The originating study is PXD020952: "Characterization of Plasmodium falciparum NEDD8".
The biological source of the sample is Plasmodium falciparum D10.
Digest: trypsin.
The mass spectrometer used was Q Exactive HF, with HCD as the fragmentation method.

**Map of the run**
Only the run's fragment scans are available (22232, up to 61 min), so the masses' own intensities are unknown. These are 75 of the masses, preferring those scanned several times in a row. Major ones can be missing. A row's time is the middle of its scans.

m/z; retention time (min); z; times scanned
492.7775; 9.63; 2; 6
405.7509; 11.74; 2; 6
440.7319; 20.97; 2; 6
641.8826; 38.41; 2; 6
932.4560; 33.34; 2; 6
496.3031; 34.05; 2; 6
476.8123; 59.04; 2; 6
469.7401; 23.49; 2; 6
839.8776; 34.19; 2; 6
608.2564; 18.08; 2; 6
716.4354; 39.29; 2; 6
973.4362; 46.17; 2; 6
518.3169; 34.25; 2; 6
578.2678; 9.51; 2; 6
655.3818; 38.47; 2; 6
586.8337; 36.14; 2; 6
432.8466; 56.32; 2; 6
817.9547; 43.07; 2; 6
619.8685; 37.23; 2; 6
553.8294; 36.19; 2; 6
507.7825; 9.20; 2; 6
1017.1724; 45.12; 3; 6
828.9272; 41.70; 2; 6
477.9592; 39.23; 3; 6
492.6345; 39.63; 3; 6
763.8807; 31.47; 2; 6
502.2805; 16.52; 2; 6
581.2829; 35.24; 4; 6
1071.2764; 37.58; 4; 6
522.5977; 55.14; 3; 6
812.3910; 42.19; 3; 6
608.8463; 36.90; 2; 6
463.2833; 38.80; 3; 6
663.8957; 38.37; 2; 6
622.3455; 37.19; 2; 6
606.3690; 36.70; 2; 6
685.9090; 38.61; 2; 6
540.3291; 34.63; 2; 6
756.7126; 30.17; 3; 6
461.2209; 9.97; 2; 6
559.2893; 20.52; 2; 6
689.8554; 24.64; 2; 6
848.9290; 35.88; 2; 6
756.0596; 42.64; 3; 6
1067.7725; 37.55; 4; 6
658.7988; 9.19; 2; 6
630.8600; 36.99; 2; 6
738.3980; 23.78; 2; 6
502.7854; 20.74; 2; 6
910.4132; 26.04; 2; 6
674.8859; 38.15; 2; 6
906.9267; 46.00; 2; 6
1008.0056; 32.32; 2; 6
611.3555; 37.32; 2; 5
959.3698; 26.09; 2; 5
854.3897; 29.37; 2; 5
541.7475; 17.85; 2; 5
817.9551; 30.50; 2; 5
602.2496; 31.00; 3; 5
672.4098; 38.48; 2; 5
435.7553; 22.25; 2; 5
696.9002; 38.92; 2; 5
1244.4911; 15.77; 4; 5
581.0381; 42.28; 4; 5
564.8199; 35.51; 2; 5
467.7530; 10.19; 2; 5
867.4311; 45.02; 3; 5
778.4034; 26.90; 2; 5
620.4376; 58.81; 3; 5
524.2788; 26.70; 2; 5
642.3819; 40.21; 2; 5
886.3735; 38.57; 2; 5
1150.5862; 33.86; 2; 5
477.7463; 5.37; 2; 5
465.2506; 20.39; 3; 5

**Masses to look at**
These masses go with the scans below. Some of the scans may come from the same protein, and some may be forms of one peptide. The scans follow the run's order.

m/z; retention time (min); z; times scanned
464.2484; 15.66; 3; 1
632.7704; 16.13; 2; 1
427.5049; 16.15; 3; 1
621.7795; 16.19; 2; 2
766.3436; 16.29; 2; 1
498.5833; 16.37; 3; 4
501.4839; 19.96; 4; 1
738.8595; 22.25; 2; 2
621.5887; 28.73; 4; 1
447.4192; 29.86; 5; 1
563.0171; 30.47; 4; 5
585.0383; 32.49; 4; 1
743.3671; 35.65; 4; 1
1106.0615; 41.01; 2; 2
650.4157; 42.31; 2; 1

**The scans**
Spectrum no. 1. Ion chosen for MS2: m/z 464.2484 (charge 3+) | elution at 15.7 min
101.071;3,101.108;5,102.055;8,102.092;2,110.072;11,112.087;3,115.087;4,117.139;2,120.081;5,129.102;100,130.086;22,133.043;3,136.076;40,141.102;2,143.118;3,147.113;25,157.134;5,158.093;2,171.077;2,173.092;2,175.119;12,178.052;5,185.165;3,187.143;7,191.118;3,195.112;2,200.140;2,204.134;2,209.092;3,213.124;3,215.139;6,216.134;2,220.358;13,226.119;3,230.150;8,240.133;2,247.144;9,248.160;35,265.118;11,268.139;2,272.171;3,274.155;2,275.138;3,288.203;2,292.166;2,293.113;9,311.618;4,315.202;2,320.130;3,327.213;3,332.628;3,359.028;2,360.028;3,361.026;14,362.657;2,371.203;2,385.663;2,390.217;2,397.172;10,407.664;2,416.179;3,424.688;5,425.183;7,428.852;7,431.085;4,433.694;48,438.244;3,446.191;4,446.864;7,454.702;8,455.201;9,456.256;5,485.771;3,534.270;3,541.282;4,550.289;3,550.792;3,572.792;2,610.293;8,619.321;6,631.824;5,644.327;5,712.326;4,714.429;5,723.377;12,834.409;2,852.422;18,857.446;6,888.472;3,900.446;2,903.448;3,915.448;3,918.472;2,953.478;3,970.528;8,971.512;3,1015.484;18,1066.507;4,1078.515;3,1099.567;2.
Candidate: KYELGRPPSN(+0.98)TK
Certainty: 98%
Source protein: 40S ribosomal protein S8 (PF3D7_1408600, Q8IM10)
Annotated peaks: y1-H2O 129.102; immonium Y 136.076; y2 248.160; y1 147.113; y1-NH3 130.086; int PPSN(+0.98) 397.172; y2-H2O 230.150; y9 970.528; immonium E 102.055; y8 857.446; a1 101.108; y11 2+ 631.824; y6 644.327; int ELGR 456.256; y10-H2O 2+ 541.282; immonium R-NH3 112.087; y10 2+ M+1 550.792; y10 2+ 550.289; int LGR 327.213; y9 2+ 485.771; b2-NH3 275.138; int RPPS 438.244; y10 1099.567; b2 292.166; y3-H2O 2+ 173.092; b2-H2O 274.155

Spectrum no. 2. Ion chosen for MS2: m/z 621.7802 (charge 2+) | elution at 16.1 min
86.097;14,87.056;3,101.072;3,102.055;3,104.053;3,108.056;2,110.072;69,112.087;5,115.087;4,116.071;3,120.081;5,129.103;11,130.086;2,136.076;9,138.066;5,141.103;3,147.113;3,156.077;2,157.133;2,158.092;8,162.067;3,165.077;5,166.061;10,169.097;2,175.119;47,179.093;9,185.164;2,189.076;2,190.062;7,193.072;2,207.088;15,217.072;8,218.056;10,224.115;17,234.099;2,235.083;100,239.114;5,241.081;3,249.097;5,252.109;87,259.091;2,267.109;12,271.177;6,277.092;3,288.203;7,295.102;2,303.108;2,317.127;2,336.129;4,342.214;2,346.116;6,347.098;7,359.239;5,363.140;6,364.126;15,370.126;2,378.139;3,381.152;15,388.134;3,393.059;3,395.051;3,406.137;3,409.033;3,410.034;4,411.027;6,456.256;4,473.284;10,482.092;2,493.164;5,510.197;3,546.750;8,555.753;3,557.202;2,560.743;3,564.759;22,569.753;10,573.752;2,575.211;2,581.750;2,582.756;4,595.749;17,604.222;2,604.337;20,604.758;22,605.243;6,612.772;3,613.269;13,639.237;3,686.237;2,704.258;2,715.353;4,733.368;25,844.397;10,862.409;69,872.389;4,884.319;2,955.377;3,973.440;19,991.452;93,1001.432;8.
Candidate: NHEEEMNALR
Certainty: 99%
Annotated peaks: b2-NH3 235.083; y8 991.452; b2 252.109; y7 862.409; immonium H 110.072; y1 175.119; y6 733.368; y9 2+ 564.759; y8-H2O 973.440; a2 224.115; b3 381.152; b3-NH3 364.126; immonium L/I 86.097; p-NH3 2+ 613.269; int HE 267.109; y4 473.284; y7-H2O 844.397; y1-NH3 158.092; y2 288.203; y2-NH3 271.177; b3-H2O 363.140; int HE-CO 239.114; immonium R-NH3 112.087; int HE-H2O 249.097; y3 359.239; b4-NH3 493.164; y4-NH3 456.256; y6-H2O 715.353; b4 510.197; a1 87.056; int EE-H2O 241.081; immonium E 102.055; int EEE 388.134; b5 639.237; y9-H2O 2+ 555.753; immonium M 104.053; p-H2O 2+ 612.772; int EEE-H2O 370.126; y3-NH3 342.214; int EE 259.091; int MNA 317.127; b7 884.319; b2-H2O 234.099

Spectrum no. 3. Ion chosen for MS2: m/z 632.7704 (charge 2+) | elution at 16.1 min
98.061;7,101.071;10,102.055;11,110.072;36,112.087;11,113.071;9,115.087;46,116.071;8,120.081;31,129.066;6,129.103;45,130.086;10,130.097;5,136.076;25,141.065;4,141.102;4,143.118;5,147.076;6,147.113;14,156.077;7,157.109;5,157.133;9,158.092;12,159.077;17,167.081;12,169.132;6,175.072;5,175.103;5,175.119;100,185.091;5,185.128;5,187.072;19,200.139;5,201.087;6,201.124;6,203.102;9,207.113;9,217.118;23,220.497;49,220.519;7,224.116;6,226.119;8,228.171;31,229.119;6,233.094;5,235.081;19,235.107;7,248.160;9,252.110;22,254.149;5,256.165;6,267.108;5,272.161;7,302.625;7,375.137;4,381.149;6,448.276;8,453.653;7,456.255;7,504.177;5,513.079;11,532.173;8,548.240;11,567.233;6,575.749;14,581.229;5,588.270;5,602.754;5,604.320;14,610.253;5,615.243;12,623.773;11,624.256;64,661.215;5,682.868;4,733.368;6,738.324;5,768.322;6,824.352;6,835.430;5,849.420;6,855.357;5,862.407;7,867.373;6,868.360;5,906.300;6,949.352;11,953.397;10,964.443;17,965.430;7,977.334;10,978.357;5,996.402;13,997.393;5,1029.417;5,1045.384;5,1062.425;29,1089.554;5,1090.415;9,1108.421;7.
Against scan 2, the neutral mass is about 21.98 Da heavier. Recurring here: scan 2's b2, b3, y1 and y6. Shifted by that mass, divided by the ion's charge: scan 2's b4 to 532.173, b5 to 661.215, b7 to 906.300, y9 2+ to 575.749.
Candidate: NHEEEMNALR and a sodium ion in place of a proton (+21.982 Da), position not fixed by the fragments
Certainty: 90%
Annotated peaks: y1 175.119; p-NH3 2+ 624.256; immonium H 110.072; a9 1062.425; b2 252.110; b2-NH3 235.081; y5 604.320; y9 2+ 575.749; y8-NH3 996.402; y1-NH3 158.092; immonium R-NH3 112.087; immonium E 102.055; b8 977.334; b9 1090.415; b4 532.173; b7 2+ 453.653; y4-NH3 456.255; y6 733.368; a2 224.116; b3 381.149; b7 906.300; y9-NH3 2+ 567.233; y1-H2O 157.109; a4 504.177; b5 661.215

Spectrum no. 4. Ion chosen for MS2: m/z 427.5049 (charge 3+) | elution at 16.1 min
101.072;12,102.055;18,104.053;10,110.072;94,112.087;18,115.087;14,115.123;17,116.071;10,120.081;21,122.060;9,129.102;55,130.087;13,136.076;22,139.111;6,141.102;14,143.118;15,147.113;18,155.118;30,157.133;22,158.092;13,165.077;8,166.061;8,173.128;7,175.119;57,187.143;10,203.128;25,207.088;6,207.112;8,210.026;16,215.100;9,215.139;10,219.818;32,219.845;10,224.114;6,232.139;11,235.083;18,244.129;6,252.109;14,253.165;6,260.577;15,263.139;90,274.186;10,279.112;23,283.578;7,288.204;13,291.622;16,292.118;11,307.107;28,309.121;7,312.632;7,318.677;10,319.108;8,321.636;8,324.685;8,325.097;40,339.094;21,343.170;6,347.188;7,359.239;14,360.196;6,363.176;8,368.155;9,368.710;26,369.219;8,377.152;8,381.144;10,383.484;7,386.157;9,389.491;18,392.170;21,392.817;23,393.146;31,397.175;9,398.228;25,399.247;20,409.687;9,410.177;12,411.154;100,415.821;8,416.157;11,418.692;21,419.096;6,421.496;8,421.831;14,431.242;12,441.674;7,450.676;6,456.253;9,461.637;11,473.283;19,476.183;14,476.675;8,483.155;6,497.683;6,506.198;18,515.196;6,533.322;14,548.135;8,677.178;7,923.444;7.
Compared with scan 2, the neutral mass is about 37.95 Da heavier. Recurring here: scan 2's b2, y1, y2, y3 and y4. Shifted by that mass: that scan's b3 to 419.096, b4 to 548.135, b5 to 677.178.
Candidate: NHEEEMNALR + a calcium ion in place of two protons (+37.947 Da) (site open)
Certainty: 90%
Annotated peaks: immonium H 110.072; y1 175.119; b5 2+ 339.094; y4 473.283; immonium E 102.055; b2-NH3 235.083; y8-H2O 2+ 506.198; y9 3+ 389.491; immonium R-NH3 112.087; y3 359.239; p-NH3 3+ 421.831; b2 252.109; y2 288.204; y1-NH3 158.092; b7 2+ 461.637; immonium M 104.053; y4-NH3 456.253; b4 548.135; p-H2O 3+ 421.496; b5 677.178; y8 2+ 515.196; b3 419.096; a2 224.114

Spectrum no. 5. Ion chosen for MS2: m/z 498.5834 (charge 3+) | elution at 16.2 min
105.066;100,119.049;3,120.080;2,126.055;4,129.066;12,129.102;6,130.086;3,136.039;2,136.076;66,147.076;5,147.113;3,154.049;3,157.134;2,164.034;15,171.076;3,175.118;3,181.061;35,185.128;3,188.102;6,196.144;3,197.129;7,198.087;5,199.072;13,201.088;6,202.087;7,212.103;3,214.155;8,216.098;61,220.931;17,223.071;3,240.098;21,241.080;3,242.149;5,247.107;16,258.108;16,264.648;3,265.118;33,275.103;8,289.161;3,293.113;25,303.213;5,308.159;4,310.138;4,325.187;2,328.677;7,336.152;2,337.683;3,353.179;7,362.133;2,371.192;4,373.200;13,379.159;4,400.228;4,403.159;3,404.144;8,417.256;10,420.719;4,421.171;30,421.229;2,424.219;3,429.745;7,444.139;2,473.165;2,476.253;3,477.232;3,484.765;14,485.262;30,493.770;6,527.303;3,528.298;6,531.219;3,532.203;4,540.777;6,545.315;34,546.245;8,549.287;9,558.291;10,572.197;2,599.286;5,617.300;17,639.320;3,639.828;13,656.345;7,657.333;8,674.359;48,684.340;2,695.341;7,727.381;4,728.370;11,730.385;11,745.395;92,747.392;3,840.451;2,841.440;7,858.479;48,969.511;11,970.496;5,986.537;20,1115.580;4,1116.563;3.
Candidate: SQYEQLAEQNRK
Certainty: 99%
Annotated peaks: y6 745.395; immonium Y 136.076; b2 216.098; y7 858.479; y5 674.359; y4 545.315; int YE-CO 265.118; y8-NH3 2+ 485.262; int QYE 421.171; int YE 293.113; int EQ-H2O 240.098; y8 986.537; int EQ 258.108; y8-H2O 2+ 484.765; y10 2+ 639.828; b2-NH3 199.072; y6 2+ 373.200; y8-NH3 969.511; y6-NH3 728.370; y3 417.256; y9 2+ 558.291; y9-H2O 2+ 549.287; y5-NH3 657.333; int QL-CO 214.155; int YE-H2O 275.103; y5-H2O 656.345; y5-H2O 2+ 328.677; int EQL-H2O 353.179; y7 2+ 429.745; y11-NH3 2+ 695.341; y8 2+ 493.770; int AE 201.088; y1-H2O 129.102; a2 188.102; b2-H2O 198.087; y2 303.213; int QL 242.149; b3 379.159; y3-NH3 400.228; y6-H2O 727.381; y9 1115.580; int EQL 371.192; y5 2+ 337.683; y1 147.113; y4-H2O 527.303; int QYE-H2O 403.159; y1-NH3 130.086; y4-NH3 2+ 264.648; int LA 185.128; b3-NH3 362.133; y7-NH3 2+ 421.229; int LA-CO 157.134

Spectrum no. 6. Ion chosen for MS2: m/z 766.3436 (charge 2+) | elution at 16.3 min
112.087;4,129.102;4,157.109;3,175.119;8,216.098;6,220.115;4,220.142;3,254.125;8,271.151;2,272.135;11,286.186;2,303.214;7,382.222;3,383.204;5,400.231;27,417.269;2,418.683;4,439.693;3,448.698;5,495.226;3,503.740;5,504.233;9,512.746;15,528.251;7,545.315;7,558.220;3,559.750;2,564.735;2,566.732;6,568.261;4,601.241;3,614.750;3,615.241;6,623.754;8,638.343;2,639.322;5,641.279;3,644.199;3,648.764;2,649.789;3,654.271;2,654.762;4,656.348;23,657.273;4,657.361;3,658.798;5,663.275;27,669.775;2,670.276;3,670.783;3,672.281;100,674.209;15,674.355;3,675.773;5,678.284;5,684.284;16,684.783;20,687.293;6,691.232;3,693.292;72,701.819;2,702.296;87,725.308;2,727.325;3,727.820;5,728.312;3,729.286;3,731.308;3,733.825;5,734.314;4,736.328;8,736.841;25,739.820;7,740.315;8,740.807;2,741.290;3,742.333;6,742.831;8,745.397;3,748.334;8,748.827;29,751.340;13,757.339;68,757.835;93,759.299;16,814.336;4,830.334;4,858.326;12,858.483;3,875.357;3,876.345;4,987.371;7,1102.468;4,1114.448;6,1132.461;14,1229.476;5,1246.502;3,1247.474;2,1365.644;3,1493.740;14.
Compared with scan 5, the neutral mass is about 37.94 Da heavier. Shared peaks include scan 5's b2, y2, y4, y5, y6 and y7. Moved by the same mass, divided by the ion's charge: scan 5's y10 2+ to 658.798.
Candidate: SQYEQLAEQNRK with a calcium ion in place of two protons (+37.947 Da) (unlocalised)
Certainty: 90%
Annotated peaks: p-NH3 2+ 757.835; b11 2+ 693.292; p-H2O 2+ 757.339; y3-NH3 400.231; y5-H2O 656.348; b11-NH3 2+ 684.783; b11-H2O 2+ 684.284; b5 674.209; b7 858.326; y2 303.214; int EQNR 528.251; b8 987.371; y4 545.315; b2 216.098; b10 1229.476; y10 2+ 658.798; y1-H2O 129.102; immonium R-NH3 112.087; a7 830.334; y9-H2O 2+ 568.261; y5 674.355; y6 745.397; y7 858.483; y10-H2O 2+ 649.789; y2-NH3 286.186

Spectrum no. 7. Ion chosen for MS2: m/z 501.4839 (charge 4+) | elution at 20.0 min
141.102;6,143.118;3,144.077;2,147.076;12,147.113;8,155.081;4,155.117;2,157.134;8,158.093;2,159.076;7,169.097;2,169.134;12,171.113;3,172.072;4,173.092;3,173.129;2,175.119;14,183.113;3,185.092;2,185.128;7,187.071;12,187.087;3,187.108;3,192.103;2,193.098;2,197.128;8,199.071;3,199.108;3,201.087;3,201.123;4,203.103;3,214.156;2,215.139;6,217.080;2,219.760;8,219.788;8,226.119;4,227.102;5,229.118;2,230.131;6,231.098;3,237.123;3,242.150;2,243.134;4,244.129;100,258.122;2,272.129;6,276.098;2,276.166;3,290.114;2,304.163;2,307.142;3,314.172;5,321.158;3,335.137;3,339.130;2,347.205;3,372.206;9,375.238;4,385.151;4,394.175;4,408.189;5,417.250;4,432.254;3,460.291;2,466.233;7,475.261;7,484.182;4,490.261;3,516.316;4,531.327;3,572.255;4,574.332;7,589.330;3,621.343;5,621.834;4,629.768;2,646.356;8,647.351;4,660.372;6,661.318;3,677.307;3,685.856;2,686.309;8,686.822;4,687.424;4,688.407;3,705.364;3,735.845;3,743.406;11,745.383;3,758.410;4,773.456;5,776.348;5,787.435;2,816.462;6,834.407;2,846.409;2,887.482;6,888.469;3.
Candidate: NGYTPVLDC(+57.02)HTSHISC(+71.04)K
Certainty: 40%
Source protein: Elongation factor 1-alpha (A0A2P1JI60), if the peptide is right
Annotated peaks: y1 147.113; y11 2+ 686.309; y3 408.189; b2 172.072; y9 2+ 572.255; y12 2+ 735.845; y11-H2O 2+ 677.307; b3 335.137; a3 307.142; y2 321.158; b7 745.383; b11 2+ 629.768; a2 144.077; y7 846.409

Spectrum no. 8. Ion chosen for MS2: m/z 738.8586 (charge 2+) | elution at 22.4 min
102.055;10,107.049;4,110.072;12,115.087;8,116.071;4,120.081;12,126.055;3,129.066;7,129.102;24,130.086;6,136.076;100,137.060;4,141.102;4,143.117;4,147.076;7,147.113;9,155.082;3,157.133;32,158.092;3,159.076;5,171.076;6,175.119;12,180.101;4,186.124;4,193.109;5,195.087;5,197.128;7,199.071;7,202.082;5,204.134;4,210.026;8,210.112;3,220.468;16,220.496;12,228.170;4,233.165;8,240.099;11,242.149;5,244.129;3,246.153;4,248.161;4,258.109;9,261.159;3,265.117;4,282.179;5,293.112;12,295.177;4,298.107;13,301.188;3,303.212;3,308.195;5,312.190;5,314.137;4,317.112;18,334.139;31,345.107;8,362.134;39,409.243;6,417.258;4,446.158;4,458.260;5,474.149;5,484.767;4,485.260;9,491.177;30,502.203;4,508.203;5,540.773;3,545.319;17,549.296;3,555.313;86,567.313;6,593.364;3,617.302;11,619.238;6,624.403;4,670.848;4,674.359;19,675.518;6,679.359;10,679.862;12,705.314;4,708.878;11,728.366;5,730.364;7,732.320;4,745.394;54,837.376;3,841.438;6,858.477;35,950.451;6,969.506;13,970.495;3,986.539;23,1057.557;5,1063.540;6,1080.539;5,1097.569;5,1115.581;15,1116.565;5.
Against scan 5, the neutral mass is about 17.03 Da lighter. Recurring here: that scan's y2, y3, y4, y5, y6, y7, y8 and y9. Moved by the same mass: scan 5's b2 to 199.071, b3 to 362.134.
Candidate: SQ(-17.03)YEQLAEQNRK
Certainty: 70%
Annotated peaks: immonium Y 136.076; y6 745.394; b3 362.134; y7 858.477; a3 334.139; b4 491.177; y1-H2O 129.102; y8 986.539; y5 674.359; y4 545.319; y9 1115.581; y8-NH3 969.506; int YE 293.112; int EQ-H2O 240.099; immonium E 102.055; y1 147.113; y8-NH3 2+ 485.260; int EQ 258.109; b3-NH3 345.107; b2 199.071; a2 171.076; b5 619.238; y1-NH3 130.086; y6-NH3 728.366; int QL 242.149; y9-H2O 1097.569; b4-NH3 474.149; b6 732.320; y8-H2O 2+ 484.767; y3 417.258; int YE-CO 265.117; y2 303.212

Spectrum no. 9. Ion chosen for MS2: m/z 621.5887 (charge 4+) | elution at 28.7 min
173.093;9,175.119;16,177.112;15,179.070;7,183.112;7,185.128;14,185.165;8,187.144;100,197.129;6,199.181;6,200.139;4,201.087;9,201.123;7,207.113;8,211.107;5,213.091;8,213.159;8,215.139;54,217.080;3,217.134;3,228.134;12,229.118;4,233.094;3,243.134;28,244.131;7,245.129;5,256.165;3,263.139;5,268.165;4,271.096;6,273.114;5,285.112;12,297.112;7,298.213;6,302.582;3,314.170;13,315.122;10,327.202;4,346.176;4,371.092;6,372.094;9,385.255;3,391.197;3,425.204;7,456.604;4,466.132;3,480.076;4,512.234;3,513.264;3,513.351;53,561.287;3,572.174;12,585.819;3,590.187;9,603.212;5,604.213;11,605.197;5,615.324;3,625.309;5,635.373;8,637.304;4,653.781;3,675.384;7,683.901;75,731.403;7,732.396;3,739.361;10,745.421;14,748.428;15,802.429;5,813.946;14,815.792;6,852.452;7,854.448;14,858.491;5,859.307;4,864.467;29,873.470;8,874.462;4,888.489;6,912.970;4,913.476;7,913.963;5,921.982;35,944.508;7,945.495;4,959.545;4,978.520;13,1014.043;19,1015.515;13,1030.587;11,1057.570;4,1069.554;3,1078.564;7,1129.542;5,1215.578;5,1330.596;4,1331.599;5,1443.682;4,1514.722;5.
Candidate: TLIEALDTMEPPKRPYDKPLR
Certainty: 99%
Source protein: Elongation factor 1-alpha (A0A2P1JI60)
Annotated peaks: a2 187.144; y11 2+ 683.901; b2 215.139; y4 513.351; y15 2+ 921.982; y14 2+ 864.467; int IE 243.134; y17 2+ 1014.043; y1 175.119; y12 2+ 748.428; int AL 185.128; y13 2+ 813.946; int IEA 314.170; y16 2+ 978.520; int EA 201.087; int EA-CO 173.093; y10 2+ 635.373; y18 2+ 1078.564; y11-NH3 2+ 675.384; y15-NH3 2+ 913.476; int DK 244.131; int LD-CO 201.123; b2-H2O 197.129; y7 888.489; y15-H2O 2+ 912.970; int LD 229.118; y3 385.255; int DT 217.080; y18-H2O 2+ 1069.554; int TM 233.094

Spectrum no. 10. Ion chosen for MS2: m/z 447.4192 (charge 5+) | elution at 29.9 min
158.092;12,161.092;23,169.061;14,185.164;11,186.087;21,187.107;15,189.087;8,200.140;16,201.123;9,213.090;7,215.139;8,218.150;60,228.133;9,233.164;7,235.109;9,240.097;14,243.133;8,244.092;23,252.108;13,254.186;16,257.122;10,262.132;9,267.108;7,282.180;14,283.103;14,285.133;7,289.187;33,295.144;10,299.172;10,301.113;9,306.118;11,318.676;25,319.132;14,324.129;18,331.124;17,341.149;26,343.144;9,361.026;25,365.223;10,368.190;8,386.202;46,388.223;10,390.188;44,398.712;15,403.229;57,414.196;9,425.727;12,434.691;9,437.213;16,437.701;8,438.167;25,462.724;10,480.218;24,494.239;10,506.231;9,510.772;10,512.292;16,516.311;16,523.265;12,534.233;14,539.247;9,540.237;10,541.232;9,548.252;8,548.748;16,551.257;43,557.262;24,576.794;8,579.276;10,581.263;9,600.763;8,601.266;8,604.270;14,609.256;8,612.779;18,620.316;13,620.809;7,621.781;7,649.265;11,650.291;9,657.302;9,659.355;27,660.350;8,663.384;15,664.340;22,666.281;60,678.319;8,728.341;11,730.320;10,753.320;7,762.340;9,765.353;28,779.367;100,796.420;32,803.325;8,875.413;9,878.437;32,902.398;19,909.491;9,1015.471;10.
Candidate: LGEHNIDVLEGNEQFINAAK with a sodium ion in place of a proton (+21.982 Da); the site is not settled
Certainty: 90%
Source protein: Trypsin (P00761, Sus scrofa), a common contaminant
Annotated peaks: b7 779.367; y2 218.150; y4 403.229; y4-NH3 386.202; b7 2+ 390.188; b5 551.257; y3 289.187; b8 878.437; int HNID 480.218; b6 664.340; y11-H2O 2+ 612.779; int GEH 324.129; y5 516.311; b4 437.213; y2-H2O 200.140; y6 663.384; b5-NH3 534.233; int GNE-H2O 283.103; a5 523.265; int GEH-H2O 306.118; int NAA 257.122; int INA 299.172; b12 2+ 657.302; y2-NH3 201.123; b7-NH3 762.340; int GNE 301.113; y11 2+ 621.781

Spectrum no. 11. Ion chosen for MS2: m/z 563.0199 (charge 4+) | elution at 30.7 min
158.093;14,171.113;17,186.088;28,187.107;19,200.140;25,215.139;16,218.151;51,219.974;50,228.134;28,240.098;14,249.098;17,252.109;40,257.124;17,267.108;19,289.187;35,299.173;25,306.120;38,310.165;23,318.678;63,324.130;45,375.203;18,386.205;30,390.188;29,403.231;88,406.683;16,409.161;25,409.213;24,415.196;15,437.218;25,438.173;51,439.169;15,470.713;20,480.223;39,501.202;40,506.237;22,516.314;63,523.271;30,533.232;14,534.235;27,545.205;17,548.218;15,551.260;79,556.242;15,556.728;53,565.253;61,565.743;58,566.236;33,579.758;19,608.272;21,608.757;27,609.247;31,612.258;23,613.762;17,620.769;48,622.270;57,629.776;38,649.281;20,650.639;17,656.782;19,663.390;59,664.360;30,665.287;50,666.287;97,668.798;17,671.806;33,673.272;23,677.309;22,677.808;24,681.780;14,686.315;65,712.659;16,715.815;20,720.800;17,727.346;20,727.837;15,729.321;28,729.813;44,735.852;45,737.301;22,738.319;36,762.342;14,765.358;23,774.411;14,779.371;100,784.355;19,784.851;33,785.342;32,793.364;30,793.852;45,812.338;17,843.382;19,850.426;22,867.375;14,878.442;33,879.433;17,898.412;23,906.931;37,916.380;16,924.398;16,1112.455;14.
Compared with scan 10, the neutral mass is about 15.99 Da heavier. The peaks in common include scan 10's b7, b7 2+, b8, y2, y3, y4, y5 and y6. Shifted by that mass, divided by the ion's charge: scan 10's b12 2+ to 665.287, y11 2+ to 629.776.
Candidate: LGEHNIDVLEGNEQFINAAK and a potassium ion in place of a proton (+37.956 Da), position not fixed by the fragments
Certainty: 90%
Source protein: Trypsin (P00761, Sus scrofa), a common contaminant
Annotated peaks: b7 779.371; y4 403.231; b5 551.260; y12 2+ 686.315; y5 516.314; y6 663.390; int GEHN 438.173; y2 218.151; b12 2+ 665.287; y11-H2O 2+ 620.769; y13 2+ 735.852; int GEH 324.130; b14 2+ 793.852; b13 2+ 729.813; int HN 252.109; int HNID 480.223; y11 2+ 629.776; int GEH-H2O 306.120; y16 2+ 906.931; y3 289.187; b14-H2O 2+ 784.851; b8 878.442; b14-NH3 2+ 785.342; y14 2+ 793.364; y4-NH3 386.205; b7 2+ 390.188; int NI 228.134; int NA 186.088; b5-NH3 534.235; int INA 299.173; b4 437.218; y2-H2O 200.140; y12-NH3 2+ 677.808; y16-NH3 2+ 898.412; y12-H2O 2+ 677.309; b11 2+ 608.272; y13-NH3 2+ 727.346; b12-NH3 2+ 656.782; y14-H2O 2+ 784.355; b10 2+ 579.758; int EH 267.108; int FIN 375.203; int NAA 257.124; b13-H2O 2+ 720.800; int EH-H2O 249.098; b2 171.113; y17 3+ 650.639; y19 3+ 712.659; int NA-CO 158.093; y7-NH3 774.411; b15 2+ 867.375; b7-NH3 762.342

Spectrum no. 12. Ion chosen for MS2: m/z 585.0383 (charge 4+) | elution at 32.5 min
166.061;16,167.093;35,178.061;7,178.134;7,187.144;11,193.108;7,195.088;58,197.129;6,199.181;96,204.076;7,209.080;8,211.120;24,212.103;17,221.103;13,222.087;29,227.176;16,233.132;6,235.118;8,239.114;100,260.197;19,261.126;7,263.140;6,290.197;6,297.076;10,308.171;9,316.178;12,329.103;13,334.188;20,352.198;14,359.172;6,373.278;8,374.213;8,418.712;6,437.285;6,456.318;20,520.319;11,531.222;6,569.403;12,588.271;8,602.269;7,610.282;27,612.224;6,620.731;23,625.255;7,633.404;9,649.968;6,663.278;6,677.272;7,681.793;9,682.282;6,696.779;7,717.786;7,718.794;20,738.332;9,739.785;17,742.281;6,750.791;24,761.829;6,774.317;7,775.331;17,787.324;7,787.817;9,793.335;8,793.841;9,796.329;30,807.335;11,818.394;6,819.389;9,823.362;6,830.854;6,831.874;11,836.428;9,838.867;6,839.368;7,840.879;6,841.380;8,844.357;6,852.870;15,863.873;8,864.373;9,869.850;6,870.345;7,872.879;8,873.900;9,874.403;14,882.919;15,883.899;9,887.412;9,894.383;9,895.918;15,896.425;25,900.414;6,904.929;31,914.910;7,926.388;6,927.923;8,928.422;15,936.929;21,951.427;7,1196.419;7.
Candidate: IITHPNFNGNTLDNDIM(+15.99)LIK with a potassium ion in place of a proton (+37.956 Da); the site is not settled
Certainty: 40%
Source protein: Trypsin (P00761, Sus scrofa), a common contaminant, if the peptide is right
Annotated peaks: a2 199.181; y16-CH4SO 2+ 904.929; y16 2+ 936.929; y4-CH4SO 456.318; y2 260.197; b2 227.176; y16-NH3 2+ 928.422; b15 2+ 852.870; y5-CH4SO 569.403; y4 520.319; y3 2+ 187.144; y7-CH4SO 836.428; y5 633.404; y3 373.278; y16-H2O 2+ 927.923; y7 900.414; b15-NH3 2+ 844.357

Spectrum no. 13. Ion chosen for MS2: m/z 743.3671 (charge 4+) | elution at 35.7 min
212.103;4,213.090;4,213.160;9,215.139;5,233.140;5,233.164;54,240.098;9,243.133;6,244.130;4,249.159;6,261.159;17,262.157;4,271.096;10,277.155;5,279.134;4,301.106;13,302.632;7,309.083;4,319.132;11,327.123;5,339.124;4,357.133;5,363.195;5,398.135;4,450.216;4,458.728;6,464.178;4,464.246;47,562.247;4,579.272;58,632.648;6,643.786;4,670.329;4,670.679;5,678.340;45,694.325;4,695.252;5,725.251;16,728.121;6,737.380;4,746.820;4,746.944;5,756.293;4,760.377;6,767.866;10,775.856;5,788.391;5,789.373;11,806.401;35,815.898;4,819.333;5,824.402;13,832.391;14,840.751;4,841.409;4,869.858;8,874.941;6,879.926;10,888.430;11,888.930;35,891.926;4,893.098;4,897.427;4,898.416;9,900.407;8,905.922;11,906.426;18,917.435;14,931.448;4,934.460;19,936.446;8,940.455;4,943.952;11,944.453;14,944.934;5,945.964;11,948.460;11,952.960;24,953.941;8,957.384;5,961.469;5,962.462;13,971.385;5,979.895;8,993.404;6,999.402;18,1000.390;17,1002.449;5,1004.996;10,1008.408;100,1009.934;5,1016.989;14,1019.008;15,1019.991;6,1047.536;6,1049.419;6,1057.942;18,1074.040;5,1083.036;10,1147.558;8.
Candidate: FLEQQNQVLQTKWELLQQVDTSTR with a calcium ion in place of two protons (+37.947 Da); the site is not settled
Certainty: 40%
Annotated peaks: y5 579.272; a2 233.164; y4 464.246; y6 678.340; y7 806.401; y8 934.460; b14 2+ M+1 906.426; b2 261.159; b16 2+ 1019.008; y8-NH3 917.435; b15 2+ 962.462; y7-NH3 789.373; b14 2+ 905.922; b7 888.430; b17 2+ 1083.036; b15-NH3 2+ 953.941; y9 1047.536; y8-H2O 2+ 458.728; y3 363.195; b17-H2O 2+ 1074.040; y7-H2O 788.391; y5-NH3 562.247

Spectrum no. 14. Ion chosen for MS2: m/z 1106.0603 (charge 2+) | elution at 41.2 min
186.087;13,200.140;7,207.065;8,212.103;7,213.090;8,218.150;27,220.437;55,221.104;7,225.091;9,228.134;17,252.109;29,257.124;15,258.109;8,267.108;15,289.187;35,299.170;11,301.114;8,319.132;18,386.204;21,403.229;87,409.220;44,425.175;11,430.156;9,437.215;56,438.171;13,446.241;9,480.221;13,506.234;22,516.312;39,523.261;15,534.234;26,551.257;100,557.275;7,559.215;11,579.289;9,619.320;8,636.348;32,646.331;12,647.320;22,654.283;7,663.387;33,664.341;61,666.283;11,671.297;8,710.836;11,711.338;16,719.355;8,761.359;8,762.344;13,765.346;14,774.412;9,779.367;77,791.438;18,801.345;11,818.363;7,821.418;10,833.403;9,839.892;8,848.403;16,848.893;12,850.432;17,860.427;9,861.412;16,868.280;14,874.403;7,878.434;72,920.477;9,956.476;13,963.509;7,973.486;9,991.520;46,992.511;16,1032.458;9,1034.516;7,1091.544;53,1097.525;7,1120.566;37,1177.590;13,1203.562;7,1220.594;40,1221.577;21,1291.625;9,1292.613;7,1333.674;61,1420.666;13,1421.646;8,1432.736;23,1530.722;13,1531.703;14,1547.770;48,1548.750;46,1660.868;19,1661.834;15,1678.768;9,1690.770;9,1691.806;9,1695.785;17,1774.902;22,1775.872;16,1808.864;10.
Relative to scan 10, this peptide measures about 21.95 Da lighter. The peaks in common include scan 10's b6, b7, b8, y2, y3, y4, y5 and y6.
Candidate: LGEHNIDVLEGNEQFINAAK
Certainty: 99%
Source protein: Trypsin (P00761, Sus scrofa), a common contaminant
Annotated peaks: b5 551.257; y4 403.229; b7 779.367; b8 878.434; b6 664.341; y12 1333.674; b4 437.215; y10 1091.544; y14 1547.770; b9 991.520; a4 409.220; y11 1220.594; y5 516.312; b10 1120.566; y3 289.187; y6 663.387; a6 636.348; int HN 252.109; y2 218.150; b5-NH3 534.234; y13 1432.736; b6-NH3 647.320; y16 1774.902; y4-NH3 386.204; y15 1660.868; y7 791.438; b15 1695.785; int NI 228.134; b8-NH3 861.412; b15 2+ 848.403; b13 2+ M+1 711.338; int EH 267.108; int NAA 257.124; a5 523.261; b14-NH3 1531.703; b14-H2O 1530.722; int NA 186.087; int HNID 480.221; int GEHN 438.171; b7-NH3 762.344; b13 1420.666; y17 2+ 956.476; b11 1177.590; b6-H2O 646.331; b13 2+ 710.836; int INA 299.170; b16 1808.864; b8-H2O 860.427; y8 920.477; int EGNE 430.156; b15-NH3 1678.768; b12 1291.625; int FINA 446.241; y7-NH3 774.412; int EGN 301.114; b15-NH3 2+ 839.892; b7-H2O 761.359; int EQ 258.109; y2-H2O 200.140; y9 1034.516; y11-NH3 1203.562

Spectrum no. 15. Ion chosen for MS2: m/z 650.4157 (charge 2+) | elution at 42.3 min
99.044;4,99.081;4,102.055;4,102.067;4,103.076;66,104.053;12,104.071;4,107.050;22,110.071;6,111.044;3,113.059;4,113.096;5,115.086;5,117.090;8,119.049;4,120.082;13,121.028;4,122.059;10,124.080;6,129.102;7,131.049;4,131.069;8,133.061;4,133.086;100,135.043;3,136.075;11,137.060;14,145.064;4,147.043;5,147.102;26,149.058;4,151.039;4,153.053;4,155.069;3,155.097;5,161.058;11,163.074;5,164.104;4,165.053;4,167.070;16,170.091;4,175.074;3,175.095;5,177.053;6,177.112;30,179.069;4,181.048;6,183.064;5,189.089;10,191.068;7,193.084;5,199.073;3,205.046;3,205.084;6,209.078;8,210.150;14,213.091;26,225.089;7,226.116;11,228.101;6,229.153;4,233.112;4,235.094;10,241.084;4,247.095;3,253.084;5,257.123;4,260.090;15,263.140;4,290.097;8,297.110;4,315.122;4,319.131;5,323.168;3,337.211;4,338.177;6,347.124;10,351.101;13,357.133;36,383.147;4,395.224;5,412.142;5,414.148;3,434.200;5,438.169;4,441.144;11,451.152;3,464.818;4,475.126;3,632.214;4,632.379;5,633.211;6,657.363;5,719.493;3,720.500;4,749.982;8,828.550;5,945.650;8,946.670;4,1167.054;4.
Candidate: no peptide assigned

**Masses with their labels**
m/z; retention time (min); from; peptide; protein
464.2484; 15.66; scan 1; KYELGRPPSN(+0.98)TK; 40S ribosomal protein S8 (Q8IM10)
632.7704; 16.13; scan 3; NHEEEMNALR and a sodium ion in place of a proton (+21.982 Da), position not fixed by the fragments; -
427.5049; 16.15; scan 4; NHEEEMNALR and a calcium ion in place of two protons (+37.947 Da), position not fixed by the fragments; -
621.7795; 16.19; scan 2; NHEEEMNALR; -
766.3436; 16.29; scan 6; SQYEQLAEQNRK with a calcium ion in place of two protons (+37.947 Da) (unlocalised); -
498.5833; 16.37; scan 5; SQYEQLAEQNRK; -
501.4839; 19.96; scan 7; NGYTPVLDC(+57.02)HTSHISC(+71.04)K (only a guess); Elongation factor 1-alpha (A0A2P1JI60), if the peptide is right
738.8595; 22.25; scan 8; SQ(-17.03)YEQLAEQNRK (uncertain); -
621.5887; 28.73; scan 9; TLIEALDTMEPPKRPYDKPLR; Elongation factor 1-alpha (A0A2P1JI60)
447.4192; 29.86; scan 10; LGEHNIDVLEGNEQFINAAK, carrying a sodium ion in place of a proton (+21.982 Da) at an undetermined site; Trypsin (P00761) of Sus scrofa, a contaminant
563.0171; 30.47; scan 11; LGEHNIDVLEGNEQFINAAK with a potassium ion in place of a proton (+37.956 Da); the site is not settled; Trypsin (P00761) of Sus scrofa, a contaminant
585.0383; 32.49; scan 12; IITHPNFNGNTLDNDIM(+15.99)LIK plus a potassium ion in place of a proton (+37.956 Da), site not determined (only a guess); Trypsin (P00761) of Sus scrofa, a contaminant, if the peptide is right
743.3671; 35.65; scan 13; FLEQQNQVLQTKWELLQQVDTSTR and a calcium ion in place of two protons (+37.947 Da), position not fixed by the fragments (only a guess); -
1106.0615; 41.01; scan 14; LGEHNIDVLEGNEQFINAAK; Trypsin (P00761) of Sus scrofa, a contaminant
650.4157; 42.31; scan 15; unlabelled; -